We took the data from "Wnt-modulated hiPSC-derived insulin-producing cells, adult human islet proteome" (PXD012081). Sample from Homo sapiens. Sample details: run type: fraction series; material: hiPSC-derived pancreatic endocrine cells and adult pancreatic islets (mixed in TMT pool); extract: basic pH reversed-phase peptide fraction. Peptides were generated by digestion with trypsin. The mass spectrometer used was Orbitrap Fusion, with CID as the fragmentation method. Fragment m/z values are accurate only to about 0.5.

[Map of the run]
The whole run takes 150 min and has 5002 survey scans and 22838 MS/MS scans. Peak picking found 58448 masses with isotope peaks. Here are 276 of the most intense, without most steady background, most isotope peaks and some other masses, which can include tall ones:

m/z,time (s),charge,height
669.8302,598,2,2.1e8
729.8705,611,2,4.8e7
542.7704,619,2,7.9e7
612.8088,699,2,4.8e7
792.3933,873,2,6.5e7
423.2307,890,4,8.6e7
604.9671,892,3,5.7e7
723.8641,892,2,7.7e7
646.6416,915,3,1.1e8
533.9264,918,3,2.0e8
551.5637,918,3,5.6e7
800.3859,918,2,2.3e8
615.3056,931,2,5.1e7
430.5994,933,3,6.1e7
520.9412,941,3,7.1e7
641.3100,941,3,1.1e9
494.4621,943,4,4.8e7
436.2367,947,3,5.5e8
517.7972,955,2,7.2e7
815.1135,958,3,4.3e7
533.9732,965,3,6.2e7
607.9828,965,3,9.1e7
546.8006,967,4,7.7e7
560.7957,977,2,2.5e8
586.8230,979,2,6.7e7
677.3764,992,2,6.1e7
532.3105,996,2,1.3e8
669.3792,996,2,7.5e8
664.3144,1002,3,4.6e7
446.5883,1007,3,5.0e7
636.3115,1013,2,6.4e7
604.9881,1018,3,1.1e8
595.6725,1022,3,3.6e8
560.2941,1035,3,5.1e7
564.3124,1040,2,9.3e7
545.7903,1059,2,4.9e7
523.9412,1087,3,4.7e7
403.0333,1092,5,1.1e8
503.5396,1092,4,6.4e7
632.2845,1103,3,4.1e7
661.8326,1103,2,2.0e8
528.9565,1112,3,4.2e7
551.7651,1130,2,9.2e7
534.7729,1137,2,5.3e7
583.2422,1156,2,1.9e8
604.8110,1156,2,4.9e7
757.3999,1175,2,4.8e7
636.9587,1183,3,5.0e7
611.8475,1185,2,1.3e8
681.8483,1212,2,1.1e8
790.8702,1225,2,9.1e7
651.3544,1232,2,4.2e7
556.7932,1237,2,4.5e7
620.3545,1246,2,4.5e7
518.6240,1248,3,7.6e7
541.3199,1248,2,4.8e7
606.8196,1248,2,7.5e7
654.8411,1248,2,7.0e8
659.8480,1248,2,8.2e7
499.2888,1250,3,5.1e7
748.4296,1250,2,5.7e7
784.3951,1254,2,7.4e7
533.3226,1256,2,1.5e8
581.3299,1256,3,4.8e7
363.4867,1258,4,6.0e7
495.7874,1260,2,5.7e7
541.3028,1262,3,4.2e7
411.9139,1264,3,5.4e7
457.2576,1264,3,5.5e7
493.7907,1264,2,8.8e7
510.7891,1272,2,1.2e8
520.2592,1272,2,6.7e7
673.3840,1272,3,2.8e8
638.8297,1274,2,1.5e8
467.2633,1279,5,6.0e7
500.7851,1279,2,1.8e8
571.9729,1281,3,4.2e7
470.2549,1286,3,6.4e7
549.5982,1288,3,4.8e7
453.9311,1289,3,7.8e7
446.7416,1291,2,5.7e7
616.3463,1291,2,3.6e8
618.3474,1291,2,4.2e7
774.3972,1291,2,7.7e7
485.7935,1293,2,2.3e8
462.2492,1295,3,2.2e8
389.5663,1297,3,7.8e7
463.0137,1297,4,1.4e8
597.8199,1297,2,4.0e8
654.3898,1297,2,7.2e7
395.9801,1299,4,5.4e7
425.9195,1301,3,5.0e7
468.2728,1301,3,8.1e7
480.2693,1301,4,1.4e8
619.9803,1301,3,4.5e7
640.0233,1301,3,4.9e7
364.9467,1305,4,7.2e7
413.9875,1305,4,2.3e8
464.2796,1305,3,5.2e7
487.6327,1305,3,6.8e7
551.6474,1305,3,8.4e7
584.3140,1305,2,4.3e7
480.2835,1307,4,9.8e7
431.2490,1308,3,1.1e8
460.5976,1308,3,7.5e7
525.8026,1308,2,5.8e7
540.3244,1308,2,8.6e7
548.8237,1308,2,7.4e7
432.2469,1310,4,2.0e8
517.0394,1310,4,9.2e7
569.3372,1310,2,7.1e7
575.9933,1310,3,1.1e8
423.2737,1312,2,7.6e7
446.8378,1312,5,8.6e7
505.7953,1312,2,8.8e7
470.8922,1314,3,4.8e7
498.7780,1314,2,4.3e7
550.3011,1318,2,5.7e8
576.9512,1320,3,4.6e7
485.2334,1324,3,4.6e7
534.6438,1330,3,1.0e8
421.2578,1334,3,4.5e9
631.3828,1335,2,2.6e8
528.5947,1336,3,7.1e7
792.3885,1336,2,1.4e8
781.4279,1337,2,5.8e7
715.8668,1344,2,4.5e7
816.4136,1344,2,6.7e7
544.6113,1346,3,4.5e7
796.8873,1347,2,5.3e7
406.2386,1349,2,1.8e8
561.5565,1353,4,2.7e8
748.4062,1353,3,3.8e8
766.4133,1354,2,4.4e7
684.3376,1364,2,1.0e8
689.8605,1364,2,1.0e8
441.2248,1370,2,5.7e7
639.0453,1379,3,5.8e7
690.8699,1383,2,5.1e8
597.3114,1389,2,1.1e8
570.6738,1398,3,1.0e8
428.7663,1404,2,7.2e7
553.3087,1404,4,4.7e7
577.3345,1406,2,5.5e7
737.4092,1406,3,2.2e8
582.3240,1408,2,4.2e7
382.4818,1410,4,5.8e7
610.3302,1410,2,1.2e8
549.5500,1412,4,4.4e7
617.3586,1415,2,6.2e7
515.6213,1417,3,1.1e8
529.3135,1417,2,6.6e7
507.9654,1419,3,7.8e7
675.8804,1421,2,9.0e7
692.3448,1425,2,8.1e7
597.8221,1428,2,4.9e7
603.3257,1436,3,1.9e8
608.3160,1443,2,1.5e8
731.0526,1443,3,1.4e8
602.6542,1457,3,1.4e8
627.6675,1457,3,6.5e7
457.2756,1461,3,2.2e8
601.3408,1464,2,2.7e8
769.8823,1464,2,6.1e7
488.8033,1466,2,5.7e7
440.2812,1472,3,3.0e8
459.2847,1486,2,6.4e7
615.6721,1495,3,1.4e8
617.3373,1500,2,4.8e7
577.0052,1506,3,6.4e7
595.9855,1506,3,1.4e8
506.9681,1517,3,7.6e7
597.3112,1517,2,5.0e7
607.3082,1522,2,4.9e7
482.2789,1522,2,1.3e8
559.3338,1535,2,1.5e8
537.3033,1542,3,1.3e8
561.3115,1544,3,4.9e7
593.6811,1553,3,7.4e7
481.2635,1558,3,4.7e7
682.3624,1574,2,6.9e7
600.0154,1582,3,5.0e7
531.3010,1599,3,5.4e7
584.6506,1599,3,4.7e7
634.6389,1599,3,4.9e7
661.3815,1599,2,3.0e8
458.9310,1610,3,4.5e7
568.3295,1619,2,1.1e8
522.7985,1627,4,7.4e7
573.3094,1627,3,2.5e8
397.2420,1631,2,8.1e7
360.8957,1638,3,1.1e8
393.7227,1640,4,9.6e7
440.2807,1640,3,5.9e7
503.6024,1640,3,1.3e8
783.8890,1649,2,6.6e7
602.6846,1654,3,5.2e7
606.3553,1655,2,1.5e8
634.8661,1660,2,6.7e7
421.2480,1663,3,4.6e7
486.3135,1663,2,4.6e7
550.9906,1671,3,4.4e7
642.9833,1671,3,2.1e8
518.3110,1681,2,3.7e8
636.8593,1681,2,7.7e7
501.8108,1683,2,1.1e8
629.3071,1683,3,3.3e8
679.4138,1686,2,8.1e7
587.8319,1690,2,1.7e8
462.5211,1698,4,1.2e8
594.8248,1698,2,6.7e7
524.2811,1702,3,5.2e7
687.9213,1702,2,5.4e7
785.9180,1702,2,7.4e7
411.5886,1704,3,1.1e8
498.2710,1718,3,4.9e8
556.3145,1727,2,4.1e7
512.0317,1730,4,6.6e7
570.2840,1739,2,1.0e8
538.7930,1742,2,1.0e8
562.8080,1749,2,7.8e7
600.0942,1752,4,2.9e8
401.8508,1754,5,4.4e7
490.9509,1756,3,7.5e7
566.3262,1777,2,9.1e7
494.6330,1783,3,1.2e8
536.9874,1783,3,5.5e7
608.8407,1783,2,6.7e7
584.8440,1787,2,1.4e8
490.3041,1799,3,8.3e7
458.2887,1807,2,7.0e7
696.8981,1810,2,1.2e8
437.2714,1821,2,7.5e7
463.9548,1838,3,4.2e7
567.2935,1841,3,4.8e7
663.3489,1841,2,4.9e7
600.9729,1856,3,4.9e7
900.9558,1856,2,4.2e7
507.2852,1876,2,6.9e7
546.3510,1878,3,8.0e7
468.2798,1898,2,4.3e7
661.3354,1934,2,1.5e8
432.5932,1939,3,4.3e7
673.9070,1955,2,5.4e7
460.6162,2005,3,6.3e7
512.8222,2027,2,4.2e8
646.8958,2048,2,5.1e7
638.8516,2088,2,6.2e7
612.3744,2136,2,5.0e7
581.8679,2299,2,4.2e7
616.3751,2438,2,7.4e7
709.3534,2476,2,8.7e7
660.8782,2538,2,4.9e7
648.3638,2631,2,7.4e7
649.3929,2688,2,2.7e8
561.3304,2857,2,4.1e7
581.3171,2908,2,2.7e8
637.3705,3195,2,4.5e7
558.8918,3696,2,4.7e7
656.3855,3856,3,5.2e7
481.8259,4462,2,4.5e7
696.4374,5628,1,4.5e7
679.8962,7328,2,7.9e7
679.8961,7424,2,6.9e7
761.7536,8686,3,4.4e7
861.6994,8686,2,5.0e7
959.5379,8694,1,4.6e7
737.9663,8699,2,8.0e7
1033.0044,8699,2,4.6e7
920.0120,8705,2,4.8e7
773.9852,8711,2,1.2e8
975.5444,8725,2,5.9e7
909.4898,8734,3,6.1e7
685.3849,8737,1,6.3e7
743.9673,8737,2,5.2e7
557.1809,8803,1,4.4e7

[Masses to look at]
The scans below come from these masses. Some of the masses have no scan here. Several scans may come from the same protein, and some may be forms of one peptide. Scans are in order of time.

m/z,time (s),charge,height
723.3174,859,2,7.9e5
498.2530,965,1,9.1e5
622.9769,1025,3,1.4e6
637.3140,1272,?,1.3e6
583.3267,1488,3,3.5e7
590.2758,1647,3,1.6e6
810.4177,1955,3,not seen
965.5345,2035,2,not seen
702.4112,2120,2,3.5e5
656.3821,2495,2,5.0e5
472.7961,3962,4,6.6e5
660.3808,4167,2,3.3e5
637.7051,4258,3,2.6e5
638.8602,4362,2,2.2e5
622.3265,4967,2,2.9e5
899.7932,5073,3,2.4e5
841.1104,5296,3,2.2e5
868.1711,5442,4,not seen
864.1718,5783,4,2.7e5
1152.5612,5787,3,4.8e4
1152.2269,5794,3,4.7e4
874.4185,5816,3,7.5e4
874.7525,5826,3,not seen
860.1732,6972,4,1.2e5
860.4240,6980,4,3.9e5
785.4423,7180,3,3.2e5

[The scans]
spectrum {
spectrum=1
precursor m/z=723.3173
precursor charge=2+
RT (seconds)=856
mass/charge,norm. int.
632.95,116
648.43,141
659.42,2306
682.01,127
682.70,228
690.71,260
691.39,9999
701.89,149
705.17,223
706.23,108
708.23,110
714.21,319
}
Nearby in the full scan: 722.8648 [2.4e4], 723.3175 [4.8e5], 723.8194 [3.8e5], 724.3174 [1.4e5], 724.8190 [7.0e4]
Proposed peptides:
1. (tmt)-ELSM(ox)C(cam)EM(ox)ER	weak, 60%
What each peak is: precursor-H2O(2+) 714.21

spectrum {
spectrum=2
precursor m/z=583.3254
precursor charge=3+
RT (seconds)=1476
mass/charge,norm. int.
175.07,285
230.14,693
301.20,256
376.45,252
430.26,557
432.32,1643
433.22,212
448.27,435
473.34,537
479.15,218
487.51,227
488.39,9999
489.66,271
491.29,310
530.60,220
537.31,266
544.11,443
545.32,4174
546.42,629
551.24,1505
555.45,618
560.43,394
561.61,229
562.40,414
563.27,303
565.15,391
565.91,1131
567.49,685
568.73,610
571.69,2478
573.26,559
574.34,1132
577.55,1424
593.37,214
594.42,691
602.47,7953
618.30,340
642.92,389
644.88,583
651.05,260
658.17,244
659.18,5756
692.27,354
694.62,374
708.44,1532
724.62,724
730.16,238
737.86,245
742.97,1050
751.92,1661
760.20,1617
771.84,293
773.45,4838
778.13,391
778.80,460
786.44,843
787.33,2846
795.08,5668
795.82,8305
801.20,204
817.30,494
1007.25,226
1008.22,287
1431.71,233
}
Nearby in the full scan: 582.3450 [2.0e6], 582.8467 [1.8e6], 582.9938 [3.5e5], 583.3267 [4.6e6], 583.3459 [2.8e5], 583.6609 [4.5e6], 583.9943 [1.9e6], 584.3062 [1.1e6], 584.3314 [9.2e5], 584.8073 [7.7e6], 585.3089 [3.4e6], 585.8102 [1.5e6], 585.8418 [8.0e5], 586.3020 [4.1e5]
Proposed peptides:
1. (tmt)-AEDIDK(tmt)GEVSAR	very strong, 99%
What each peak is: y1 175.07, b2 430.26, y4 432.32, y4+i 433.22, y7(2+) 488.39, b3 545.32, b3+i 546.42, b6(2+) 565.91, precursor-H2O(3+) 577.55, b7(2+) 594.42, y9(2+) 602.47, y6 618.30, b8(2+) 659.18, b9(2+) 708.44, y11(2+) 724.62, b10-H2O(2+) 742.97, b10(2+) 751.92, b5 773.45, b11(2+) 787.33

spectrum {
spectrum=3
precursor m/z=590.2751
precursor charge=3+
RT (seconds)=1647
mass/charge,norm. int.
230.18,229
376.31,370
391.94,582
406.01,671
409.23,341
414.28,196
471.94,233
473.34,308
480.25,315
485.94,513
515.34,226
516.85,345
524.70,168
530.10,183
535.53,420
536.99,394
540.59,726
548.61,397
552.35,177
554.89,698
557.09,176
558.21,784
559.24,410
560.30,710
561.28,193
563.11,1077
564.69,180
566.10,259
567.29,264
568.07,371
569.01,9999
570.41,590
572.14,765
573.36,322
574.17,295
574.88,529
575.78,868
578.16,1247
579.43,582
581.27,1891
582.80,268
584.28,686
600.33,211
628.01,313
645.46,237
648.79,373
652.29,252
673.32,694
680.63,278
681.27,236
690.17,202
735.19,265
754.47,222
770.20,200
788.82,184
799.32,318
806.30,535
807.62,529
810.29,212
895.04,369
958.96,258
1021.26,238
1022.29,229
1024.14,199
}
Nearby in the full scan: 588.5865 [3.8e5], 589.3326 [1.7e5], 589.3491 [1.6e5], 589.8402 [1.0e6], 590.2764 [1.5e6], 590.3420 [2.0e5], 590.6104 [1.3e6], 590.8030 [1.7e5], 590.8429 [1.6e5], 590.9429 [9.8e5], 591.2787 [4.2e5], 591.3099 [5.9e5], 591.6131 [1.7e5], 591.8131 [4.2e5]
Proposed peptides:
1. (tmt)-AVC(cam)IHC(cam)M(ox)NEFSR	very strong, 99%
What each peak is: y3 409.23, y7(2+) 480.25, b3 560.30, b3+i 561.28, y5 652.29, b4 673.32, b10(2+) 754.47, y6 799.32

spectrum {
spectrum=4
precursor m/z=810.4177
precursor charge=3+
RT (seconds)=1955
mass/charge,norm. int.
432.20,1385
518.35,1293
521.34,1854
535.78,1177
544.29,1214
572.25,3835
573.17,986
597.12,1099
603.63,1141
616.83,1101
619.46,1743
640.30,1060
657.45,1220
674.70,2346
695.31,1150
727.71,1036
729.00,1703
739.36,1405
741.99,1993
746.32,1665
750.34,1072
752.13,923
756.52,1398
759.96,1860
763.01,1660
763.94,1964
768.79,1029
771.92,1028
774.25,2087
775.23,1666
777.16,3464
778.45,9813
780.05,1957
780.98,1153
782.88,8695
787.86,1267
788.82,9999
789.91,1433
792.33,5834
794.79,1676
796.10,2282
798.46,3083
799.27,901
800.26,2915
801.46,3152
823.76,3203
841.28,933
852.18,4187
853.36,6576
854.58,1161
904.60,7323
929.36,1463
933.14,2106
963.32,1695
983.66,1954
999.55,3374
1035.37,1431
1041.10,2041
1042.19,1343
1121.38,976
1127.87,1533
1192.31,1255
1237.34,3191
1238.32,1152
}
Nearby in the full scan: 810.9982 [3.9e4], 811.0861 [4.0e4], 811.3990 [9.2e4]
Proposed peptides:
1. (tmt)-EGGVPLAPNQPVHGTQADQER	very strong, 99%
What each peak is: y3 432.20, y9(2+) 521.34, b4 572.25, b4+i 573.17, y11(2+) 619.46, y6 746.32, b14-H2O(2+) 782.88, y14(2+) 788.82, b14(2+) 792.33, b7 853.36, y8 904.60, y17(2+) 929.36, b18(2+) 999.55, b20(2+) 1127.87, y11 1237.34, y11+i 1238.32

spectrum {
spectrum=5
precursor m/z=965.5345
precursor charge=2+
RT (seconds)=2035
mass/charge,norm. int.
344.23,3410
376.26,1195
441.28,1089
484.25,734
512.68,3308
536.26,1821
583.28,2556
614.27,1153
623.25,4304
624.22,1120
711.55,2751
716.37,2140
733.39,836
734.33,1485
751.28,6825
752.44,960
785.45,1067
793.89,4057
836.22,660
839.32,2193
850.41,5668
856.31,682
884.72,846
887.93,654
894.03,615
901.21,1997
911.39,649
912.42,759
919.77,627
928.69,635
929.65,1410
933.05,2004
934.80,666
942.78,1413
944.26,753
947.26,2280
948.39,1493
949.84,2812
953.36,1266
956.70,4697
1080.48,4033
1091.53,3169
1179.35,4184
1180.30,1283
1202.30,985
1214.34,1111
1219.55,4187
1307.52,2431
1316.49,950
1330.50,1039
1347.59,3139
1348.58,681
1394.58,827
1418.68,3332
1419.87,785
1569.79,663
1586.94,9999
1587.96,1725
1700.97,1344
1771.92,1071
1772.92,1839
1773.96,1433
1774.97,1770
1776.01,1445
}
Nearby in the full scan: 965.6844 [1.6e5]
Proposed peptides:
1. (tmt)-NPAAQQQLVQSC(cam)K(tmt)	very strong, 99%
What each peak is: b1 344.23, y1 376.26, b2 441.28, a3 484.25, y2 536.26, b4 583.28, y3 623.25, y3+i 624.22, y4-H2O 733.39, y4-NH3 734.33, y4 751.28, y4+i 752.44, y12(2+) 793.89, b6 839.32, y5 850.41, precursor-H2O(2+) 956.70, b8 1080.48, y7 1091.53, y8 1219.55, b10 1307.52, y9 1347.59, y9+i 1348.58, b11 1394.58, y10 1418.68, y10+i 1419.87, y12-NH3 1569.79, y12 1586.94, y12+i 1587.96

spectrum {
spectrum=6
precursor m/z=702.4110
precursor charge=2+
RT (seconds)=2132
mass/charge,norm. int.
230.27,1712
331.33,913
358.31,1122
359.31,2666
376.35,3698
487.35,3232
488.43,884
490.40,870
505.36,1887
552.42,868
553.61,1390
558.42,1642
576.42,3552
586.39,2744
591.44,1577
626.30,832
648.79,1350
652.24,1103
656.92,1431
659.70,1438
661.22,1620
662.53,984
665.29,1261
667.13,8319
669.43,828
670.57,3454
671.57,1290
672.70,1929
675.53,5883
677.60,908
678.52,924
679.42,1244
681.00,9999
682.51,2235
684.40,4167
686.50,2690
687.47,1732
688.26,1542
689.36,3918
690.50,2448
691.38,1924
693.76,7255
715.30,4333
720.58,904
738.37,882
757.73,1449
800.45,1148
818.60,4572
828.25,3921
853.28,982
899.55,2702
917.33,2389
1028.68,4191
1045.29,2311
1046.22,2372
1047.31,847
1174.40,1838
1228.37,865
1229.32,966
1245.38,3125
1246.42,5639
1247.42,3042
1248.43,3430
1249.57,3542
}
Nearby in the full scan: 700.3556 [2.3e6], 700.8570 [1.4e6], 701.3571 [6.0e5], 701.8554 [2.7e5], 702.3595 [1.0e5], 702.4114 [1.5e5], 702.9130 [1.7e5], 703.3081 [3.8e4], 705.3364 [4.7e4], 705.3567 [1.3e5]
Proposed peptides:
1. (tmt)-EQVEIAEK(tmt)	very strong, 99%
What each peak is: a1 331.33, y1-H2O 358.31, b1 359.31, y1 376.35, b2 487.35, b2+i 488.43, y2 505.36, a3 or y3-H2O 558.42, y3 576.42, b3 586.39, y4 689.36, precursor-H2O(2+) 693.76, b4 715.30, y5-H2O or a5 800.45, y5 818.60, b6 899.55, b7 1028.68

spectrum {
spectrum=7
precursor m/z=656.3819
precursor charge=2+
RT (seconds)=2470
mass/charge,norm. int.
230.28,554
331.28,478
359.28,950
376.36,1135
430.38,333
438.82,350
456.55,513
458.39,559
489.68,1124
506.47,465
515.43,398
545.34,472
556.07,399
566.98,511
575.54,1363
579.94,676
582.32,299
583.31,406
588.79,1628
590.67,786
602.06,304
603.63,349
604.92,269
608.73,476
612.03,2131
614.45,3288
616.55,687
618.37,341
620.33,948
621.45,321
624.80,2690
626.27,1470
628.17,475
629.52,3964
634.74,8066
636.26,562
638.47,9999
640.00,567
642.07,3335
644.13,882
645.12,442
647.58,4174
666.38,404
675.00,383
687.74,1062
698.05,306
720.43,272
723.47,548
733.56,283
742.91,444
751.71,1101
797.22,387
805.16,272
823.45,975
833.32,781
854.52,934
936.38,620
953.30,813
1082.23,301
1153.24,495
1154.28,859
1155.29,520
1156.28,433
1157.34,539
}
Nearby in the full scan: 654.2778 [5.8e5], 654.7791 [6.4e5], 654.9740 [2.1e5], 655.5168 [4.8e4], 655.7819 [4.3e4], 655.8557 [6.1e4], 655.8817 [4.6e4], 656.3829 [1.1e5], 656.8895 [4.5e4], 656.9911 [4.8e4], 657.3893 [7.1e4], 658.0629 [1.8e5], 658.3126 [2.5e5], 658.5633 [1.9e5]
Proposed peptides:
1. (tmt)-IDSEVYK(tmt)	very weak, 35%
What each peak is: y1-NH3 359.28, y1 376.36, a2 430.38, b2 458.39, b3 545.34, y3-H2O 620.33, y3 638.47, precursor-H2O(2+) 647.58, y5 854.52

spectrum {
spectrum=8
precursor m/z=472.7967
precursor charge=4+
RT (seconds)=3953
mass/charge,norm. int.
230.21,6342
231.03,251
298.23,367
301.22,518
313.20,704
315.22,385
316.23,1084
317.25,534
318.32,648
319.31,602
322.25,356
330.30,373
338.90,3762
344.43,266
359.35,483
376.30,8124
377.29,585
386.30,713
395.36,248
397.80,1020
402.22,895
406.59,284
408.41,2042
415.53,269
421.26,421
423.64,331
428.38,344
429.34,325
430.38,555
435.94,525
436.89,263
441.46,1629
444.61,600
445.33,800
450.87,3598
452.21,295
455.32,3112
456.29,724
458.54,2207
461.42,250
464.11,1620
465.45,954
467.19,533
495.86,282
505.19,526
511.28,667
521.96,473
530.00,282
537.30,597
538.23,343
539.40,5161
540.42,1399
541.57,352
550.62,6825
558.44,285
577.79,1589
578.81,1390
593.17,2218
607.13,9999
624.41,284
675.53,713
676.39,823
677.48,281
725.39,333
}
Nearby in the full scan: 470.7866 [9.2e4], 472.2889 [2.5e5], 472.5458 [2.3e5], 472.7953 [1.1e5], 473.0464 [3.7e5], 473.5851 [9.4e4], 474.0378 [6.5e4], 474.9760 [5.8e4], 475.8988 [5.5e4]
Proposed peptides:
1. (tmt)-LK(tmt)DNLGIHYK(tmt)	very strong, 99%
What each peak is: y3(2+) 338.90, y1 376.30, y1+i 377.29, b3(2+) 408.41, b8(3+) 450.87, b4(2+) 465.45, y2 539.40, y2+i 540.42, b6(2+) 550.62, b7(2+) 607.13, y3 676.39, y3+i 677.48

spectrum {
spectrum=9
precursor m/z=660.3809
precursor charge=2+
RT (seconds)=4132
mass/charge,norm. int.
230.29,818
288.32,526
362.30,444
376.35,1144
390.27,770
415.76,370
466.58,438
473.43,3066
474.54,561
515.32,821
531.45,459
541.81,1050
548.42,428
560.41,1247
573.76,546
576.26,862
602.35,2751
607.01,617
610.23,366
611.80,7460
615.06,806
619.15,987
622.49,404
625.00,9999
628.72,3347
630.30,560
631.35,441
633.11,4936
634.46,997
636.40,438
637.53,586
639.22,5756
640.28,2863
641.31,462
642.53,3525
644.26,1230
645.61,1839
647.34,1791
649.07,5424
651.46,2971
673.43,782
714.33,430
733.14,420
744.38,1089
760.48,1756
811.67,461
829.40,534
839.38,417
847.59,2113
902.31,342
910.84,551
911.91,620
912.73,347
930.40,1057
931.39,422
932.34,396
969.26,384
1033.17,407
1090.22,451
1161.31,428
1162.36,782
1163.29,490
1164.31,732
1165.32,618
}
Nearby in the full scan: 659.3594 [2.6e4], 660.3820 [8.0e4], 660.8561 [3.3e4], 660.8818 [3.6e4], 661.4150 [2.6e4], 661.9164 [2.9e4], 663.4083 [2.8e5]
Proposed peptides:
1. (tmt)-C(cam)WALSPK(tmt)	very strong, 99%
What each peak is: a1 362.30, y1 376.35, b1 390.27, y2 473.43, y2+i 474.54, a2 548.42, y3 560.41, b2 576.26, a3 619.15, b3 647.34, precursor-H2O(2+) 651.46, y4 673.43, y5 744.38, b4 760.48, b5-H2O 829.40, b5 847.59, y6 930.40, y6+i 931.39

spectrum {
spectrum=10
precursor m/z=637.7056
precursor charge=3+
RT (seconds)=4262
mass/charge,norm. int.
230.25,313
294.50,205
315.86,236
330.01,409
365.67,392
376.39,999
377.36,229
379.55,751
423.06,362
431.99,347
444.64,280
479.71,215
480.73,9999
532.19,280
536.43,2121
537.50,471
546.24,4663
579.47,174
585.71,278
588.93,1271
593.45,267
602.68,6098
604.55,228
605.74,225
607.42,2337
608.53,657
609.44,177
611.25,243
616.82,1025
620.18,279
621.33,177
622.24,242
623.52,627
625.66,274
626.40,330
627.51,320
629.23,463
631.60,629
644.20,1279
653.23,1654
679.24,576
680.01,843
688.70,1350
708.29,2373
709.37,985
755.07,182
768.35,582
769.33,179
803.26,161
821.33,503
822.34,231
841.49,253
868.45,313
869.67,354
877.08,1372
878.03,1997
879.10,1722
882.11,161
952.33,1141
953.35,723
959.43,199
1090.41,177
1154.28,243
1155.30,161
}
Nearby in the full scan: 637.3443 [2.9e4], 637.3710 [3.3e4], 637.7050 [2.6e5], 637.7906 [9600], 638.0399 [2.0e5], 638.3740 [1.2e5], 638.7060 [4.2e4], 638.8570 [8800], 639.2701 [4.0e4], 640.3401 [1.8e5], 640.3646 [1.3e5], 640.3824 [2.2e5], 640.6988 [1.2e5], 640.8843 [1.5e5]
Proposed peptides:
1. (tmt)-K(tmt)AVSDMLTAC(cam)K(tmt)	very strong, 99%
What each peak is: b1(2+) 294.50, b2(2+) 330.01, y1 376.39, y1+i 377.36, b4(2+) 423.06, b5(2+) 480.73, y2 536.43, y2+i 537.50, b6(2+) 546.24, b7(2+) 602.68, y3 607.42, y3+i 608.53, b8-H2O(2+) 644.20, b8(2+) 653.23, b9(2+) 688.70, y4 708.29, y4+i 709.37, y6 952.33, y6+i 953.35

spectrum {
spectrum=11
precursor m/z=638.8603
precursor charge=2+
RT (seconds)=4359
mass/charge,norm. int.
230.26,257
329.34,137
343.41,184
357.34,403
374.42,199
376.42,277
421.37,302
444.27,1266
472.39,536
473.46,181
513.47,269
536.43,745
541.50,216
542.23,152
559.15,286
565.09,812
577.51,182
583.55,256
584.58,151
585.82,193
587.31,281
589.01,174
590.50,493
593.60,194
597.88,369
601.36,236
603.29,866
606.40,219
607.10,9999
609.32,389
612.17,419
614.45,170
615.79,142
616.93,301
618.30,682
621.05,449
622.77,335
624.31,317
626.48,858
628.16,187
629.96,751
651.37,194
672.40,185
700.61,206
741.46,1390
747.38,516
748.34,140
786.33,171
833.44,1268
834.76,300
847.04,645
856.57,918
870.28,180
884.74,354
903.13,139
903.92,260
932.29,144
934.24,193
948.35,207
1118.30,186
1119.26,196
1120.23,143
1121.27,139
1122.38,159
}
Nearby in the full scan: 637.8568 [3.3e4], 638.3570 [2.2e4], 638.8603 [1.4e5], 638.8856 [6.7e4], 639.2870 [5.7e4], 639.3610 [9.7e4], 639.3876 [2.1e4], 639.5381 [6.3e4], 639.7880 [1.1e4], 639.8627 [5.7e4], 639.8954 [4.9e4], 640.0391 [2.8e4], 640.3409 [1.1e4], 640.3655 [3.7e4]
Proposed peptides:
1. (tmt)-IGLIN(deam)DM(ox)VR	weak, 50%
What each peak is: y3 421.37, b3 513.47, y4 536.43, b4 626.48, precursor-H2O(2+) 629.96, b5 741.46, y6-NH3 747.38, y6-NH3+i 748.34, b6 856.57

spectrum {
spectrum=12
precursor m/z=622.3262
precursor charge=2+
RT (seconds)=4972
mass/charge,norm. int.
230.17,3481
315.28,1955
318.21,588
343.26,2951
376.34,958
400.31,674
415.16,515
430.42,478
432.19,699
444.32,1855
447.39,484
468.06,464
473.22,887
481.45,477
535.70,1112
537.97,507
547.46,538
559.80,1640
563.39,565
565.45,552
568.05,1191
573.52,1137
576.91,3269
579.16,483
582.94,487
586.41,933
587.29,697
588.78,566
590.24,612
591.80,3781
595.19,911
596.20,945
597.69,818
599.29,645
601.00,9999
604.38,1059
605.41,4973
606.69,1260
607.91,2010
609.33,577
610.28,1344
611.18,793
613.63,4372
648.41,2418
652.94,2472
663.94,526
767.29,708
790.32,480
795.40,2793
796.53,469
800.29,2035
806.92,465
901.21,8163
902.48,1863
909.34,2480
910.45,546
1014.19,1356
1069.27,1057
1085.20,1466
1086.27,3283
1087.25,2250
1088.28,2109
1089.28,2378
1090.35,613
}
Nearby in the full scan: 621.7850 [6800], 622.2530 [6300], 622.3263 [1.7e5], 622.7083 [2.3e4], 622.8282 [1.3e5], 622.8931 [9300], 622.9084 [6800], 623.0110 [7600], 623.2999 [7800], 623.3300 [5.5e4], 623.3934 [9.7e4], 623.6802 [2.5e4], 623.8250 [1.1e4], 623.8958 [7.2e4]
Proposed peptides:
1. (tmt)-ITFGFNC(cam)R	very strong, 99%
What each peak is: a1 315.28, b1 343.26, y3-NH3 432.19, b2 444.32, a3 563.39, y4-NH3 579.16, y4 596.20, precursor-H2O(2+) 613.63, b4 648.41, b5 795.40, b5+i 796.53, y6 800.29, y7 901.21, b6 909.34, b6+i 910.45

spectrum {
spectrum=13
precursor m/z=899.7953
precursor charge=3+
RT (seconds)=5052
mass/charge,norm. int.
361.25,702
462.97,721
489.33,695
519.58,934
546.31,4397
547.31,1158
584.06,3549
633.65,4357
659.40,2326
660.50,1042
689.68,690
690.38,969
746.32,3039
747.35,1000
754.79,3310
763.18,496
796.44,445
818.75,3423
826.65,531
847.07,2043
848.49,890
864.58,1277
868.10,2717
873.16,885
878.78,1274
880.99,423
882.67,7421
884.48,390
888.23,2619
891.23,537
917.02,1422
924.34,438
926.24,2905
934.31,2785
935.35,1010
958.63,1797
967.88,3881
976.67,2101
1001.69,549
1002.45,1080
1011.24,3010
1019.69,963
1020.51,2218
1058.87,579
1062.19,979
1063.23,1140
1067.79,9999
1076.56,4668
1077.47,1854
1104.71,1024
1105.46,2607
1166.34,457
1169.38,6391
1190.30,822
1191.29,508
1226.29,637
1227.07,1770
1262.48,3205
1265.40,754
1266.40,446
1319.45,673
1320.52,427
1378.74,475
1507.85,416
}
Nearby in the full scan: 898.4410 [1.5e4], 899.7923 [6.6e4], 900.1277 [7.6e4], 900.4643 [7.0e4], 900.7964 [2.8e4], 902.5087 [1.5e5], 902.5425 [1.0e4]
Proposed peptides:
1. (tmt)-HETAQQLEVLEQQSTSLGQDAR	very strong, 99%
What each peak is: y3 361.25, b6(2+) 462.97, y4 489.33, b7(2+) 519.58, y5 546.31, y5+i 547.31, b8(2+) 584.06, b9(2+) 633.65, y6 659.40, b10(2+) 689.68, y7 746.32, y7+i 747.35, b11(2+) 754.79, b5 796.44, b12(2+) 818.75, b13(2+) 882.67, b14-H2O(2+) 917.02, b6 924.34, b14(2+) 926.24, y9 934.31, y9+i 935.35, b15(2+) 976.67, b16-H2O(2+) 1011.24, b7-NH3 or b16(2+) 1020.51, b17-H2O(2+) 1067.79, b17(2+) 1076.56, b18(2+) 1105.46, b19(2+) 1169.38, y11 1190.30, y11+i 1191.29, b20(2+) 1227.07, b21(2+) 1262.48, y12 1319.45, y12+i 1320.52, b10 1378.74, b11 1507.85

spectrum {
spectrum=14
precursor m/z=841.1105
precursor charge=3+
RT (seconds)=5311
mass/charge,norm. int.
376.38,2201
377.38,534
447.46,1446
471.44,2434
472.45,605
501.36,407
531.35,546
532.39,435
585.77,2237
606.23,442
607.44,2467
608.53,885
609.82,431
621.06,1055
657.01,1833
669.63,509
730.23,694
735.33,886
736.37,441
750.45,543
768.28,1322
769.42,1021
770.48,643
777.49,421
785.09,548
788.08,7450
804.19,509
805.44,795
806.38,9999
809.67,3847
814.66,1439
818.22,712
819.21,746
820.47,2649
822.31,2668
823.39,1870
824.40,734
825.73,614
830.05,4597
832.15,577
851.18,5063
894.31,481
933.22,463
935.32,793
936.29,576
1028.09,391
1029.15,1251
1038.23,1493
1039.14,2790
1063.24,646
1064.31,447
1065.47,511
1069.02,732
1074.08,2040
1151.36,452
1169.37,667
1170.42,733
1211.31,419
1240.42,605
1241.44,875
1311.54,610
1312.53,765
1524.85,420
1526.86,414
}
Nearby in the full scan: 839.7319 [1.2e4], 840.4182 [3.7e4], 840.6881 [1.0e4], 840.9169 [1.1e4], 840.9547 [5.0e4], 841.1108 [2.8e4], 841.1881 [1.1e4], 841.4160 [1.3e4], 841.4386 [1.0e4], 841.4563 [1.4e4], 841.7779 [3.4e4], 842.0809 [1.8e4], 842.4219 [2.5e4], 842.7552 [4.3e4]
Proposed peptides:
1. (tmt)-AAVPTVSDQAAAM(ox)QLSQC(cam)AK(tmt)	very strong, 99%
What each peak is: y1 376.38, y1+i 377.38, y2 447.46, b3 471.44, b3+i 472.45, b10(2+) 585.77, y3 607.44, y3+i 608.53, b11(2+) 621.06, b5 669.63, b13(2+) 730.23, y4 735.33, y4+i 736.37, y12-NH3(2+) or b6 768.28, b14-H2O(2+) 785.09, y5-NH3 805.44, y5 822.31, b16(2+) 894.31, b18-H2O(2+) 1029.15, b18(2+) 1038.23

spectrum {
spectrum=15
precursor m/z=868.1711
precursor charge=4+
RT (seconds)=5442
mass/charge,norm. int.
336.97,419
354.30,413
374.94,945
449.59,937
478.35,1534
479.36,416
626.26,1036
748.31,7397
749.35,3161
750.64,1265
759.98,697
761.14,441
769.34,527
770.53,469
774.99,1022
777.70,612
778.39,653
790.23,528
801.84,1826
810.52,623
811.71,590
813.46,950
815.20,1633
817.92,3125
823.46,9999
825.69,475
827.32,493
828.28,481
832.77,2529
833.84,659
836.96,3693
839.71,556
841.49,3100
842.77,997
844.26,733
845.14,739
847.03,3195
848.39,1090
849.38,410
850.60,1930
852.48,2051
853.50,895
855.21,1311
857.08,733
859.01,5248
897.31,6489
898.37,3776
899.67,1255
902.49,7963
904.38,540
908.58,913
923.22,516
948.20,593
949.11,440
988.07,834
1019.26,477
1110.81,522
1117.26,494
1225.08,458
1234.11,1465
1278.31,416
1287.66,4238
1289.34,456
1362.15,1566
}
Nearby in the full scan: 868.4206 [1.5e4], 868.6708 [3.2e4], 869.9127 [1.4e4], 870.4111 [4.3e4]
Proposed peptides:
1. (tmt)-FTPPPQPQQC(cam)M(diox)EFDK(tmt)EATVPC(cam)SATGR	weak, 40%
What each peak is: b2 478.35, b2+i 479.36, y7 748.31, y7+i 749.35, b5 769.34, y13-H2O(2+) 801.84, y8 847.03, b6 897.31, b6+i 898.37, y9 948.20, y10 1019.26, b19(2+) 1362.15

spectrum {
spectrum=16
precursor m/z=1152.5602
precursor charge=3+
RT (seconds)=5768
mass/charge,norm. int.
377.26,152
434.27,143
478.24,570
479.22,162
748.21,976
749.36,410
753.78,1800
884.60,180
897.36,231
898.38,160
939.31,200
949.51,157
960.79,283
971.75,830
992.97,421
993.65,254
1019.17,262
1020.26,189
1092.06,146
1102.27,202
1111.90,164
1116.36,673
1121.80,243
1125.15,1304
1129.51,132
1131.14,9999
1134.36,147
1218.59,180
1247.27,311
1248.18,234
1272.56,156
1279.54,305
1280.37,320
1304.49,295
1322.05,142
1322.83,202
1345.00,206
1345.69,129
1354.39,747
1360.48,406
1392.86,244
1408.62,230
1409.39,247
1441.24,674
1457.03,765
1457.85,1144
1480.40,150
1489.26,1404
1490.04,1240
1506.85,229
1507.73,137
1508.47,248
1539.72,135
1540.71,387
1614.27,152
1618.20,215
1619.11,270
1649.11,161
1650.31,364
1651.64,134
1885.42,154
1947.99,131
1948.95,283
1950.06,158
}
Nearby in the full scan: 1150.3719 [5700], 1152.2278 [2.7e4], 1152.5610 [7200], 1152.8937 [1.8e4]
Proposed peptides:
1. (tmt)-FTPPPQPQQ(deam)C(cam)M(ox)EFDK(tmt)EATVPC(cam)SATGR via the M+1 peak	very weak, 25%
2. (tmt)-FTPPPQPQ(deam)QC(cam)M(ox)EFDK(tmt)EATVPC(cam)SATGR via the M+1 peak	very weak, 20%
3. (tmt)-FTPPPQ(deam)PQQC(cam)M(ox)EFDK(tmt)EATVPC(cam)SATGR via the M+1 peak	very weak, 5%
What each peak is (best match): b1 377.26, b2 478.24, b2+i 479.22, y7 748.21, y7+i 749.36, y12(2+) 753.78, b6 897.36, b6+i 898.38, y23(3+) 960.79, y20(2+) 1279.54, b18(2+) 1304.49, b19(2+) 1354.39, y24(2+) 1489.26, b11-H2O 1540.71

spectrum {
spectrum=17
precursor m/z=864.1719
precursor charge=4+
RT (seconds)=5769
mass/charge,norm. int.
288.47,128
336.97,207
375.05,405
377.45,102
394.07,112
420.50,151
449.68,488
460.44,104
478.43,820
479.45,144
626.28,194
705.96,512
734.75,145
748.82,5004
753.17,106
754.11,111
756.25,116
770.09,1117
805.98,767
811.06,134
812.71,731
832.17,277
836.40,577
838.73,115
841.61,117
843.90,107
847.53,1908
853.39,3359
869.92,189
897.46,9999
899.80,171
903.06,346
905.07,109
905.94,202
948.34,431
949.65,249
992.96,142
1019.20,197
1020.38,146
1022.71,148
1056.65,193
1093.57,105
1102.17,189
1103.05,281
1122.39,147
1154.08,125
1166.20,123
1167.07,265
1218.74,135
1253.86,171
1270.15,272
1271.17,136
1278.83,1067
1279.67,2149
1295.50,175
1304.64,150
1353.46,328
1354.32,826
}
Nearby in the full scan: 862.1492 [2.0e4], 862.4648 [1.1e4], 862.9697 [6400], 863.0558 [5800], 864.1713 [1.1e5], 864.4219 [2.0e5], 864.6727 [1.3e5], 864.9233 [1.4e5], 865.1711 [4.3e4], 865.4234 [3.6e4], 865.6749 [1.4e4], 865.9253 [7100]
Proposed peptides:
1. (tmt)-FTPPPQPQQC(cam)M(ox)EFDK(tmt)EATVPC(cam)SATGR	strong, 90%
What each peak is: b4(2+) 336.97, y7(2+) 375.05, b2 478.43, b2+i 479.45, b10(2+) 705.96, y7 748.82, y8 847.53, y20(3+) 853.39, b6 897.46, y9 948.34, y20-H2O(2+) 1270.15, y20(2+) 1278.83

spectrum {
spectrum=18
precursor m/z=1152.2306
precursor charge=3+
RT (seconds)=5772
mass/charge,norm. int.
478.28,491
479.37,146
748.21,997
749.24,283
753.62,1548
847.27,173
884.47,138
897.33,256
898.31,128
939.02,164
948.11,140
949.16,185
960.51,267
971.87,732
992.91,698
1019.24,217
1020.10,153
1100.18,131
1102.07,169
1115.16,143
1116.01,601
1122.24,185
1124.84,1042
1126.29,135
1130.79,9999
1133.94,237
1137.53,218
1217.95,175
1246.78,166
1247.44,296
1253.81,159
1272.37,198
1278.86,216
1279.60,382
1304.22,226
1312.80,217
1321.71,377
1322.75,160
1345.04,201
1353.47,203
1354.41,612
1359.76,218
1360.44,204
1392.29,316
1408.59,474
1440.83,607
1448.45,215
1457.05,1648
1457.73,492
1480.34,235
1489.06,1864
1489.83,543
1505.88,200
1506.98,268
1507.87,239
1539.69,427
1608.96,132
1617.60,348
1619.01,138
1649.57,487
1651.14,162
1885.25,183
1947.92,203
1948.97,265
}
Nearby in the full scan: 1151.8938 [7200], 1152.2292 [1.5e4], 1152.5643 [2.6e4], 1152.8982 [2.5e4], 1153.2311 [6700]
Proposed peptides:
1. (tmt)-FTPPPQPQQC(cam)M(ox)EFDK(tmt)EATVPC(cam)SATGR via the M+1 peak	moderate, 80%
2. (tmt)-FTPPPQP(ox)QQC(cam)MEFDK(tmt)EATVPC(cam)SATGR via the M+1 peak	very weak, 5%
The fragments leave the site open.
What each peak is (best match): b2 478.28, b2+i 479.37, y7 748.21, y7+i 749.24, y12(2+) 753.62, b6 897.33, b6+i 898.31, y23(3+) 960.51, y24(3+) 992.91, b18(2+) 1304.22, y24(2+) 1489.06, y12 1505.88, b14 1948.97

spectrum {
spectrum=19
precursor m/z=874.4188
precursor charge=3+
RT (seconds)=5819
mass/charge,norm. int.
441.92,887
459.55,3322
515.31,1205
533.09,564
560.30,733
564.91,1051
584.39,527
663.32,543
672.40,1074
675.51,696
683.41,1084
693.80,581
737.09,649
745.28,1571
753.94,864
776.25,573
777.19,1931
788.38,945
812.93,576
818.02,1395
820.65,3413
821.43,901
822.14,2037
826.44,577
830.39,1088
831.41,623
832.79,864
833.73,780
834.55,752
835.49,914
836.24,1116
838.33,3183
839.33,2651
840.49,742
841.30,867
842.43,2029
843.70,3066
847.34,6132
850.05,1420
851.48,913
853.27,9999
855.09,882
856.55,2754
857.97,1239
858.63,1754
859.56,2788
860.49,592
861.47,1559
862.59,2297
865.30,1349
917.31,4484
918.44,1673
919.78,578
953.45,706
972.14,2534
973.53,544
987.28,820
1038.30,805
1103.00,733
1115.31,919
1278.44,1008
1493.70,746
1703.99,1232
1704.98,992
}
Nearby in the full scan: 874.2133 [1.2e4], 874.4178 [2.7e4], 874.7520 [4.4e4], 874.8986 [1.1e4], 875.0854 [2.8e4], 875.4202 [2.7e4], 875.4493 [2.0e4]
Proposed peptides:
1. (tmt)-SESPDHM(ox)VSQYQQALEEIER	very strong, 99%
What each peak is: b6(2+) 441.92, b3-H2O or b7(2+) 515.31, b3 533.09, b8(2+) 564.91, b10-H2O(2+) 663.32, b10(2+) 672.40, y5 675.51, b5 745.28, b11(2+) 753.94, y6 788.38, b12(2+) 818.02, y7-NH3 842.43, y7 859.56, y7+i 860.49, y14-H2O(2+) 861.47, b14(2+) 917.31, y8 or y16-H2O(2+) 987.28, b16(2+) 1038.30, b17(2+) 1103.00, y10 1278.44, y12 1493.70

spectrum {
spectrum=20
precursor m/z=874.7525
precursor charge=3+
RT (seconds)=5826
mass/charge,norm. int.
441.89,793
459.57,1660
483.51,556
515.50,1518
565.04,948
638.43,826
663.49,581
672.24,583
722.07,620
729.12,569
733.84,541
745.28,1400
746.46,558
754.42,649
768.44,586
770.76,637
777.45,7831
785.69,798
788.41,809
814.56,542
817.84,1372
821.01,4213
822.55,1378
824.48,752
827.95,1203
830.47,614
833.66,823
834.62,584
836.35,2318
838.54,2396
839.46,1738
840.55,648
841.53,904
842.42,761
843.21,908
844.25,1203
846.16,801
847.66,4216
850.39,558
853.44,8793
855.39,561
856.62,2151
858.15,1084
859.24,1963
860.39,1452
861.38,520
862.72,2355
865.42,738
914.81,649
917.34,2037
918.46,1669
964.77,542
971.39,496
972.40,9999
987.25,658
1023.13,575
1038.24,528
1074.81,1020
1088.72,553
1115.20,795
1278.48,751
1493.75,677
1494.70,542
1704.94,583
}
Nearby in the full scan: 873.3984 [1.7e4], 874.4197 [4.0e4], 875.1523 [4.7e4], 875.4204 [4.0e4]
Proposed peptides:
1. (tmt)-SESPDHM(ox)VSQYQQALEEIER via the M+1 peak	very strong, 98%
What each peak is: b6(2+) 441.89, b7(2+) 515.50, b8(2+) 565.04, b10-H2O(2+) 663.49, b10(2+) 672.24, b5 745.28, b5+i 746.46, y6 788.41, b12(2+) 817.84, y7-H2O 841.53, y7 859.24, b14(2+) 917.34, y18(2+) 1088.72, y10 1278.48, y12 1493.75, y12+i 1494.70

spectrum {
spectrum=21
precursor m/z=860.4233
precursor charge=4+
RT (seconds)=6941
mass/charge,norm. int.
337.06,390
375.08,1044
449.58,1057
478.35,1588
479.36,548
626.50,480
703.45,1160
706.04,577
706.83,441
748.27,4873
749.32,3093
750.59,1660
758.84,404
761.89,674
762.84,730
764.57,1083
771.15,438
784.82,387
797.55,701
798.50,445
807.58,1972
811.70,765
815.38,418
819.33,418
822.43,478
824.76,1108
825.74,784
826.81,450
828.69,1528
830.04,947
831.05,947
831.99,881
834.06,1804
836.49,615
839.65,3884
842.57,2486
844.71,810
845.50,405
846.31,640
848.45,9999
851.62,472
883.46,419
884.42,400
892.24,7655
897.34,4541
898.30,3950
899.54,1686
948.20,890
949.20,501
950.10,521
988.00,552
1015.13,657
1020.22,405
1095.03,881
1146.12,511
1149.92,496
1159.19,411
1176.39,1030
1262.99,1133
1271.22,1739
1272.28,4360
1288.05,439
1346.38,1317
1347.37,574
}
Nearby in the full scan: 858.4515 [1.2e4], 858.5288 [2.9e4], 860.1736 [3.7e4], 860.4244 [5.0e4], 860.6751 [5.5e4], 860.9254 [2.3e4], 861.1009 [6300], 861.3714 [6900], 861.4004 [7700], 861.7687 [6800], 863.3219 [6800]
Proposed peptides:
1. (tmt)-FTPPPQPQQC(cam)MEFDK(tmt)EATVPC(cam)SATGR via the M+1 peak	very weak, 30%
2. (tmt)-FTPPPQ(deam)PQQC(cam)MEFDK(tmt)EATVPC(cam)SATGR	very weak, 5%
What each peak is (best match): b2 478.35, b2+i 479.36, y7 748.27, y7+i 749.32, b6 897.34, y9 948.20, y20(2+) 1271.22

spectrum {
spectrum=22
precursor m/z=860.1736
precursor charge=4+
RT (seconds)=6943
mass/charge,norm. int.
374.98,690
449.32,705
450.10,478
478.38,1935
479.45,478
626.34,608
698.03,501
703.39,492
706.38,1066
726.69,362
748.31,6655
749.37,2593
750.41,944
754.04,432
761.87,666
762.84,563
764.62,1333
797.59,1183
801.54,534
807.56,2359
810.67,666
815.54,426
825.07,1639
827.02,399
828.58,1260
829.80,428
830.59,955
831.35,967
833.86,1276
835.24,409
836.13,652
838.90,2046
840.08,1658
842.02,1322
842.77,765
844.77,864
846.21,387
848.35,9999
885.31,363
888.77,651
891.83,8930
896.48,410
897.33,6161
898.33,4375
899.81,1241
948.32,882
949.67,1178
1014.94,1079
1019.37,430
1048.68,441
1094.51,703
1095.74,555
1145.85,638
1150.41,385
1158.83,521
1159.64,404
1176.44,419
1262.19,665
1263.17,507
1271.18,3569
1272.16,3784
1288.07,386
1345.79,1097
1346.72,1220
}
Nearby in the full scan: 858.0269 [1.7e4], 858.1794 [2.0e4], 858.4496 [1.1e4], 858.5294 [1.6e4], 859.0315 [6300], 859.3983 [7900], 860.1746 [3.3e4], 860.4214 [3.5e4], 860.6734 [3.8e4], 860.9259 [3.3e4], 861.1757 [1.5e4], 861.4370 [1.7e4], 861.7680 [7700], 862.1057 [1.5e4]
Relative to scan 17, this peptide measures about 15.99 Da lighter. The peaks in common include scan 17's b2, b6 and y9. Moved by the same mass, divided by the ion's charge: that scan's y20(2+) to 1271.18.
Proposed peptides:
1. (tmt)-FTPPPQPQQC(cam)MEFDK(tmt)EATVPC(cam)SATGR	strong, 90%
What each peak is: b2 478.38, b2+i 479.45, y7 748.31, y7+i 749.37, b6 897.33, b6+i 898.33, y9 948.32, y16(2+) 1014.94, y10 1019.37, b15(2+) 1145.85, y18(2+) 1158.83, y20(2+) 1271.18, b19(2+) 1345.79

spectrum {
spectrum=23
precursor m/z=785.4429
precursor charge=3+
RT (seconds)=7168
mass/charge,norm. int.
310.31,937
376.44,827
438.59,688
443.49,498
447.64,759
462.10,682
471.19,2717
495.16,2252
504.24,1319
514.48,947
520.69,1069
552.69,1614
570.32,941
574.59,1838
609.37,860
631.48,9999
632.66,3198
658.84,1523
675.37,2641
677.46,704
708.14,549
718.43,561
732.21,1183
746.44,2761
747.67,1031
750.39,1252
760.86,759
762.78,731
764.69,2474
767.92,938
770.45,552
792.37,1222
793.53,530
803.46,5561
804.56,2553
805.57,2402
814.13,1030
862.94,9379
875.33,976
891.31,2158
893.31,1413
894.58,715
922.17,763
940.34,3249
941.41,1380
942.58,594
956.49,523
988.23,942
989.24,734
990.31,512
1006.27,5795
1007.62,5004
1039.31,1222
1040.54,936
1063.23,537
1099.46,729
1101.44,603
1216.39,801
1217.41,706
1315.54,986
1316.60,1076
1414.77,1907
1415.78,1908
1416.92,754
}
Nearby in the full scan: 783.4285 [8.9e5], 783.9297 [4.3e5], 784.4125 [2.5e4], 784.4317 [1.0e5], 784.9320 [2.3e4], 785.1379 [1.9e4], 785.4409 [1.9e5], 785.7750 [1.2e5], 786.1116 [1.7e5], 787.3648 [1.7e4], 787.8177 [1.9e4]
Proposed peptides:
1. (tmt)-NVAYDTLPIVVHGN(deam)GPTK(tmt)	very strong, 99%
What each peak is: y1 376.44, b2 443.49, b3 514.48, y9(2+) 570.32, y4 631.48, y4+i 632.66, b10(2+) 658.84, y11(2+) 675.37, b4 677.46, b11(2+) 708.14, y5 746.44, b12-NH3(2+) or b12-H2O(2+) 767.92, b5 792.37, b5+i 793.53, y6 803.46, y6+i 804.56, b14(2+) 862.94, b6-H2O 875.33, b15(2+) 891.31, b6 893.31, y7 940.34, y7+i 941.41, y16(2+) 956.49, y17(2+) 1006.27, y8 1039.31, b10 1315.54, b11 1414.77, b11+i 1415.78

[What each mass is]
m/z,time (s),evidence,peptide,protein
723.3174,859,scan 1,(tmt)-ELSM(ox)C(cam)EM(ox)ER (uncertain),"UACA, if the peptide is right"
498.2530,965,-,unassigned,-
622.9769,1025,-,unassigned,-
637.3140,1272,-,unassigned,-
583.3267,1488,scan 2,(tmt)-AEDIDK(tmt)GEVSAR,EEF2
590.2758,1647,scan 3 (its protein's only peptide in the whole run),(tmt)-AVC(cam)IHC(cam)M(ox)NEFSR,ZBED4 (rests on one peptide)
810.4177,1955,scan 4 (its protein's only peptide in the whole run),(tmt)-EGGVPLAPNQPVHGTQADQER,ATG13 (rests on one peptide)
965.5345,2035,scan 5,(tmt)-NPAAQQQLVQSC(cam)K(tmt),TLN2
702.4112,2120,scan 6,(tmt)-EQVEIAEK(tmt),AKAP9
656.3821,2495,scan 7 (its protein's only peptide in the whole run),(tmt)-IDSEVYK(tmt) (only a guess),"HCN2 (or a close relative), if the peptide is right (rests on one peptide)"
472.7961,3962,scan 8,(tmt)-LK(tmt)DNLGIHYK(tmt),AKAP9
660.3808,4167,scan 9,(tmt)-C(cam)WALSPK(tmt),PTK7
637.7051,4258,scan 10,(tmt)-K(tmt)AVSDMLTAC(cam)K(tmt),TLN2
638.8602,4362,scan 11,(tmt)-IGLIN(deam)DM(ox)VR (uncertain),"EIF3A, if the peptide is right"
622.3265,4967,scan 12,(tmt)-ITFGFNC(cam)R,MORC3
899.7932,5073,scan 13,(tmt)-HETAQQLEVLEQQSTSLGQDAR,LAMA5
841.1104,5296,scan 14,(tmt)-AAVPTVSDQAAAM(ox)QLSQC(cam)AK(tmt),TLN2
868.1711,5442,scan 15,(tmt)-FTPPPQPQQC(cam)M(diox)EFDK(tmt)EATVPC(cam)SATGR (only a guess),"PTK7, if the peptide is right"
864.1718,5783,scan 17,(tmt)-FTPPPQPQQC(cam)M(ox)EFDK(tmt)EATVPC(cam)SATGR,PTK7
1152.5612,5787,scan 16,(tmt)-FTPPPQPQQ(deam)C(cam)M(ox)EFDK(tmt)EATVPC(cam)SATGR via the M+1 peak (only a guess),"PTK7, if the peptide is right"
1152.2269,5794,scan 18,(tmt)-FTPPPQPQQC(cam)M(ox)EFDK(tmt)EATVPC(cam)SATGR via the M+1 peak (site uncertain),PTK7
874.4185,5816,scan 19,(tmt)-SESPDHM(ox)VSQYQQALEEIER,MORC3
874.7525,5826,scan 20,(tmt)-SESPDHM(ox)VSQYQQALEEIER via the M+1 peak,MORC3
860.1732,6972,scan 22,(tmt)-FTPPPQPQQC(cam)MEFDK(tmt)EATVPC(cam)SATGR,PTK7
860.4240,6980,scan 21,(tmt)-FTPPPQPQQC(cam)MEFDK(tmt)EATVPC(cam)SATGR via the M+1 peak (only a guess),"PTK7, if the peptide is right"
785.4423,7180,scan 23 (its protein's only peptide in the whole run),(tmt)-NVAYDTLPIVVHGN(deam)GPTK(tmt),PLOD3 (rests on one peptide)

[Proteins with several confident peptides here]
- Scans 5, 10 and 14: 3 peptides of Talin-2 (TLN2, Q9Y4G6). These scans cover residues 947-959, 1008-1027 and 2211-2221 of its 2542 residues.
- Scans 6 and 8: 2 peptides of A-kinase anchor protein 9 (AKAP9, Q99996). These scans cover residues 655-664 and 2627-2634 of its 3907 residues.
- Scans 9, 17, 18 and 22: 2 peptides of Inactive tyrosine-protein kinase 7 (PTK7, Q13308). These scans cover residues 504-529 and 1043-1049 of its 1070 residues. Scans 15, 16 and 21 may belong here too.
- Scans 12, 19 and 20: 2 peptides of MORC family CW-type zinc finger protein 3 (MORC3, Q14149). These scans cover residues 301-308 and 763-782 of its 939 residues.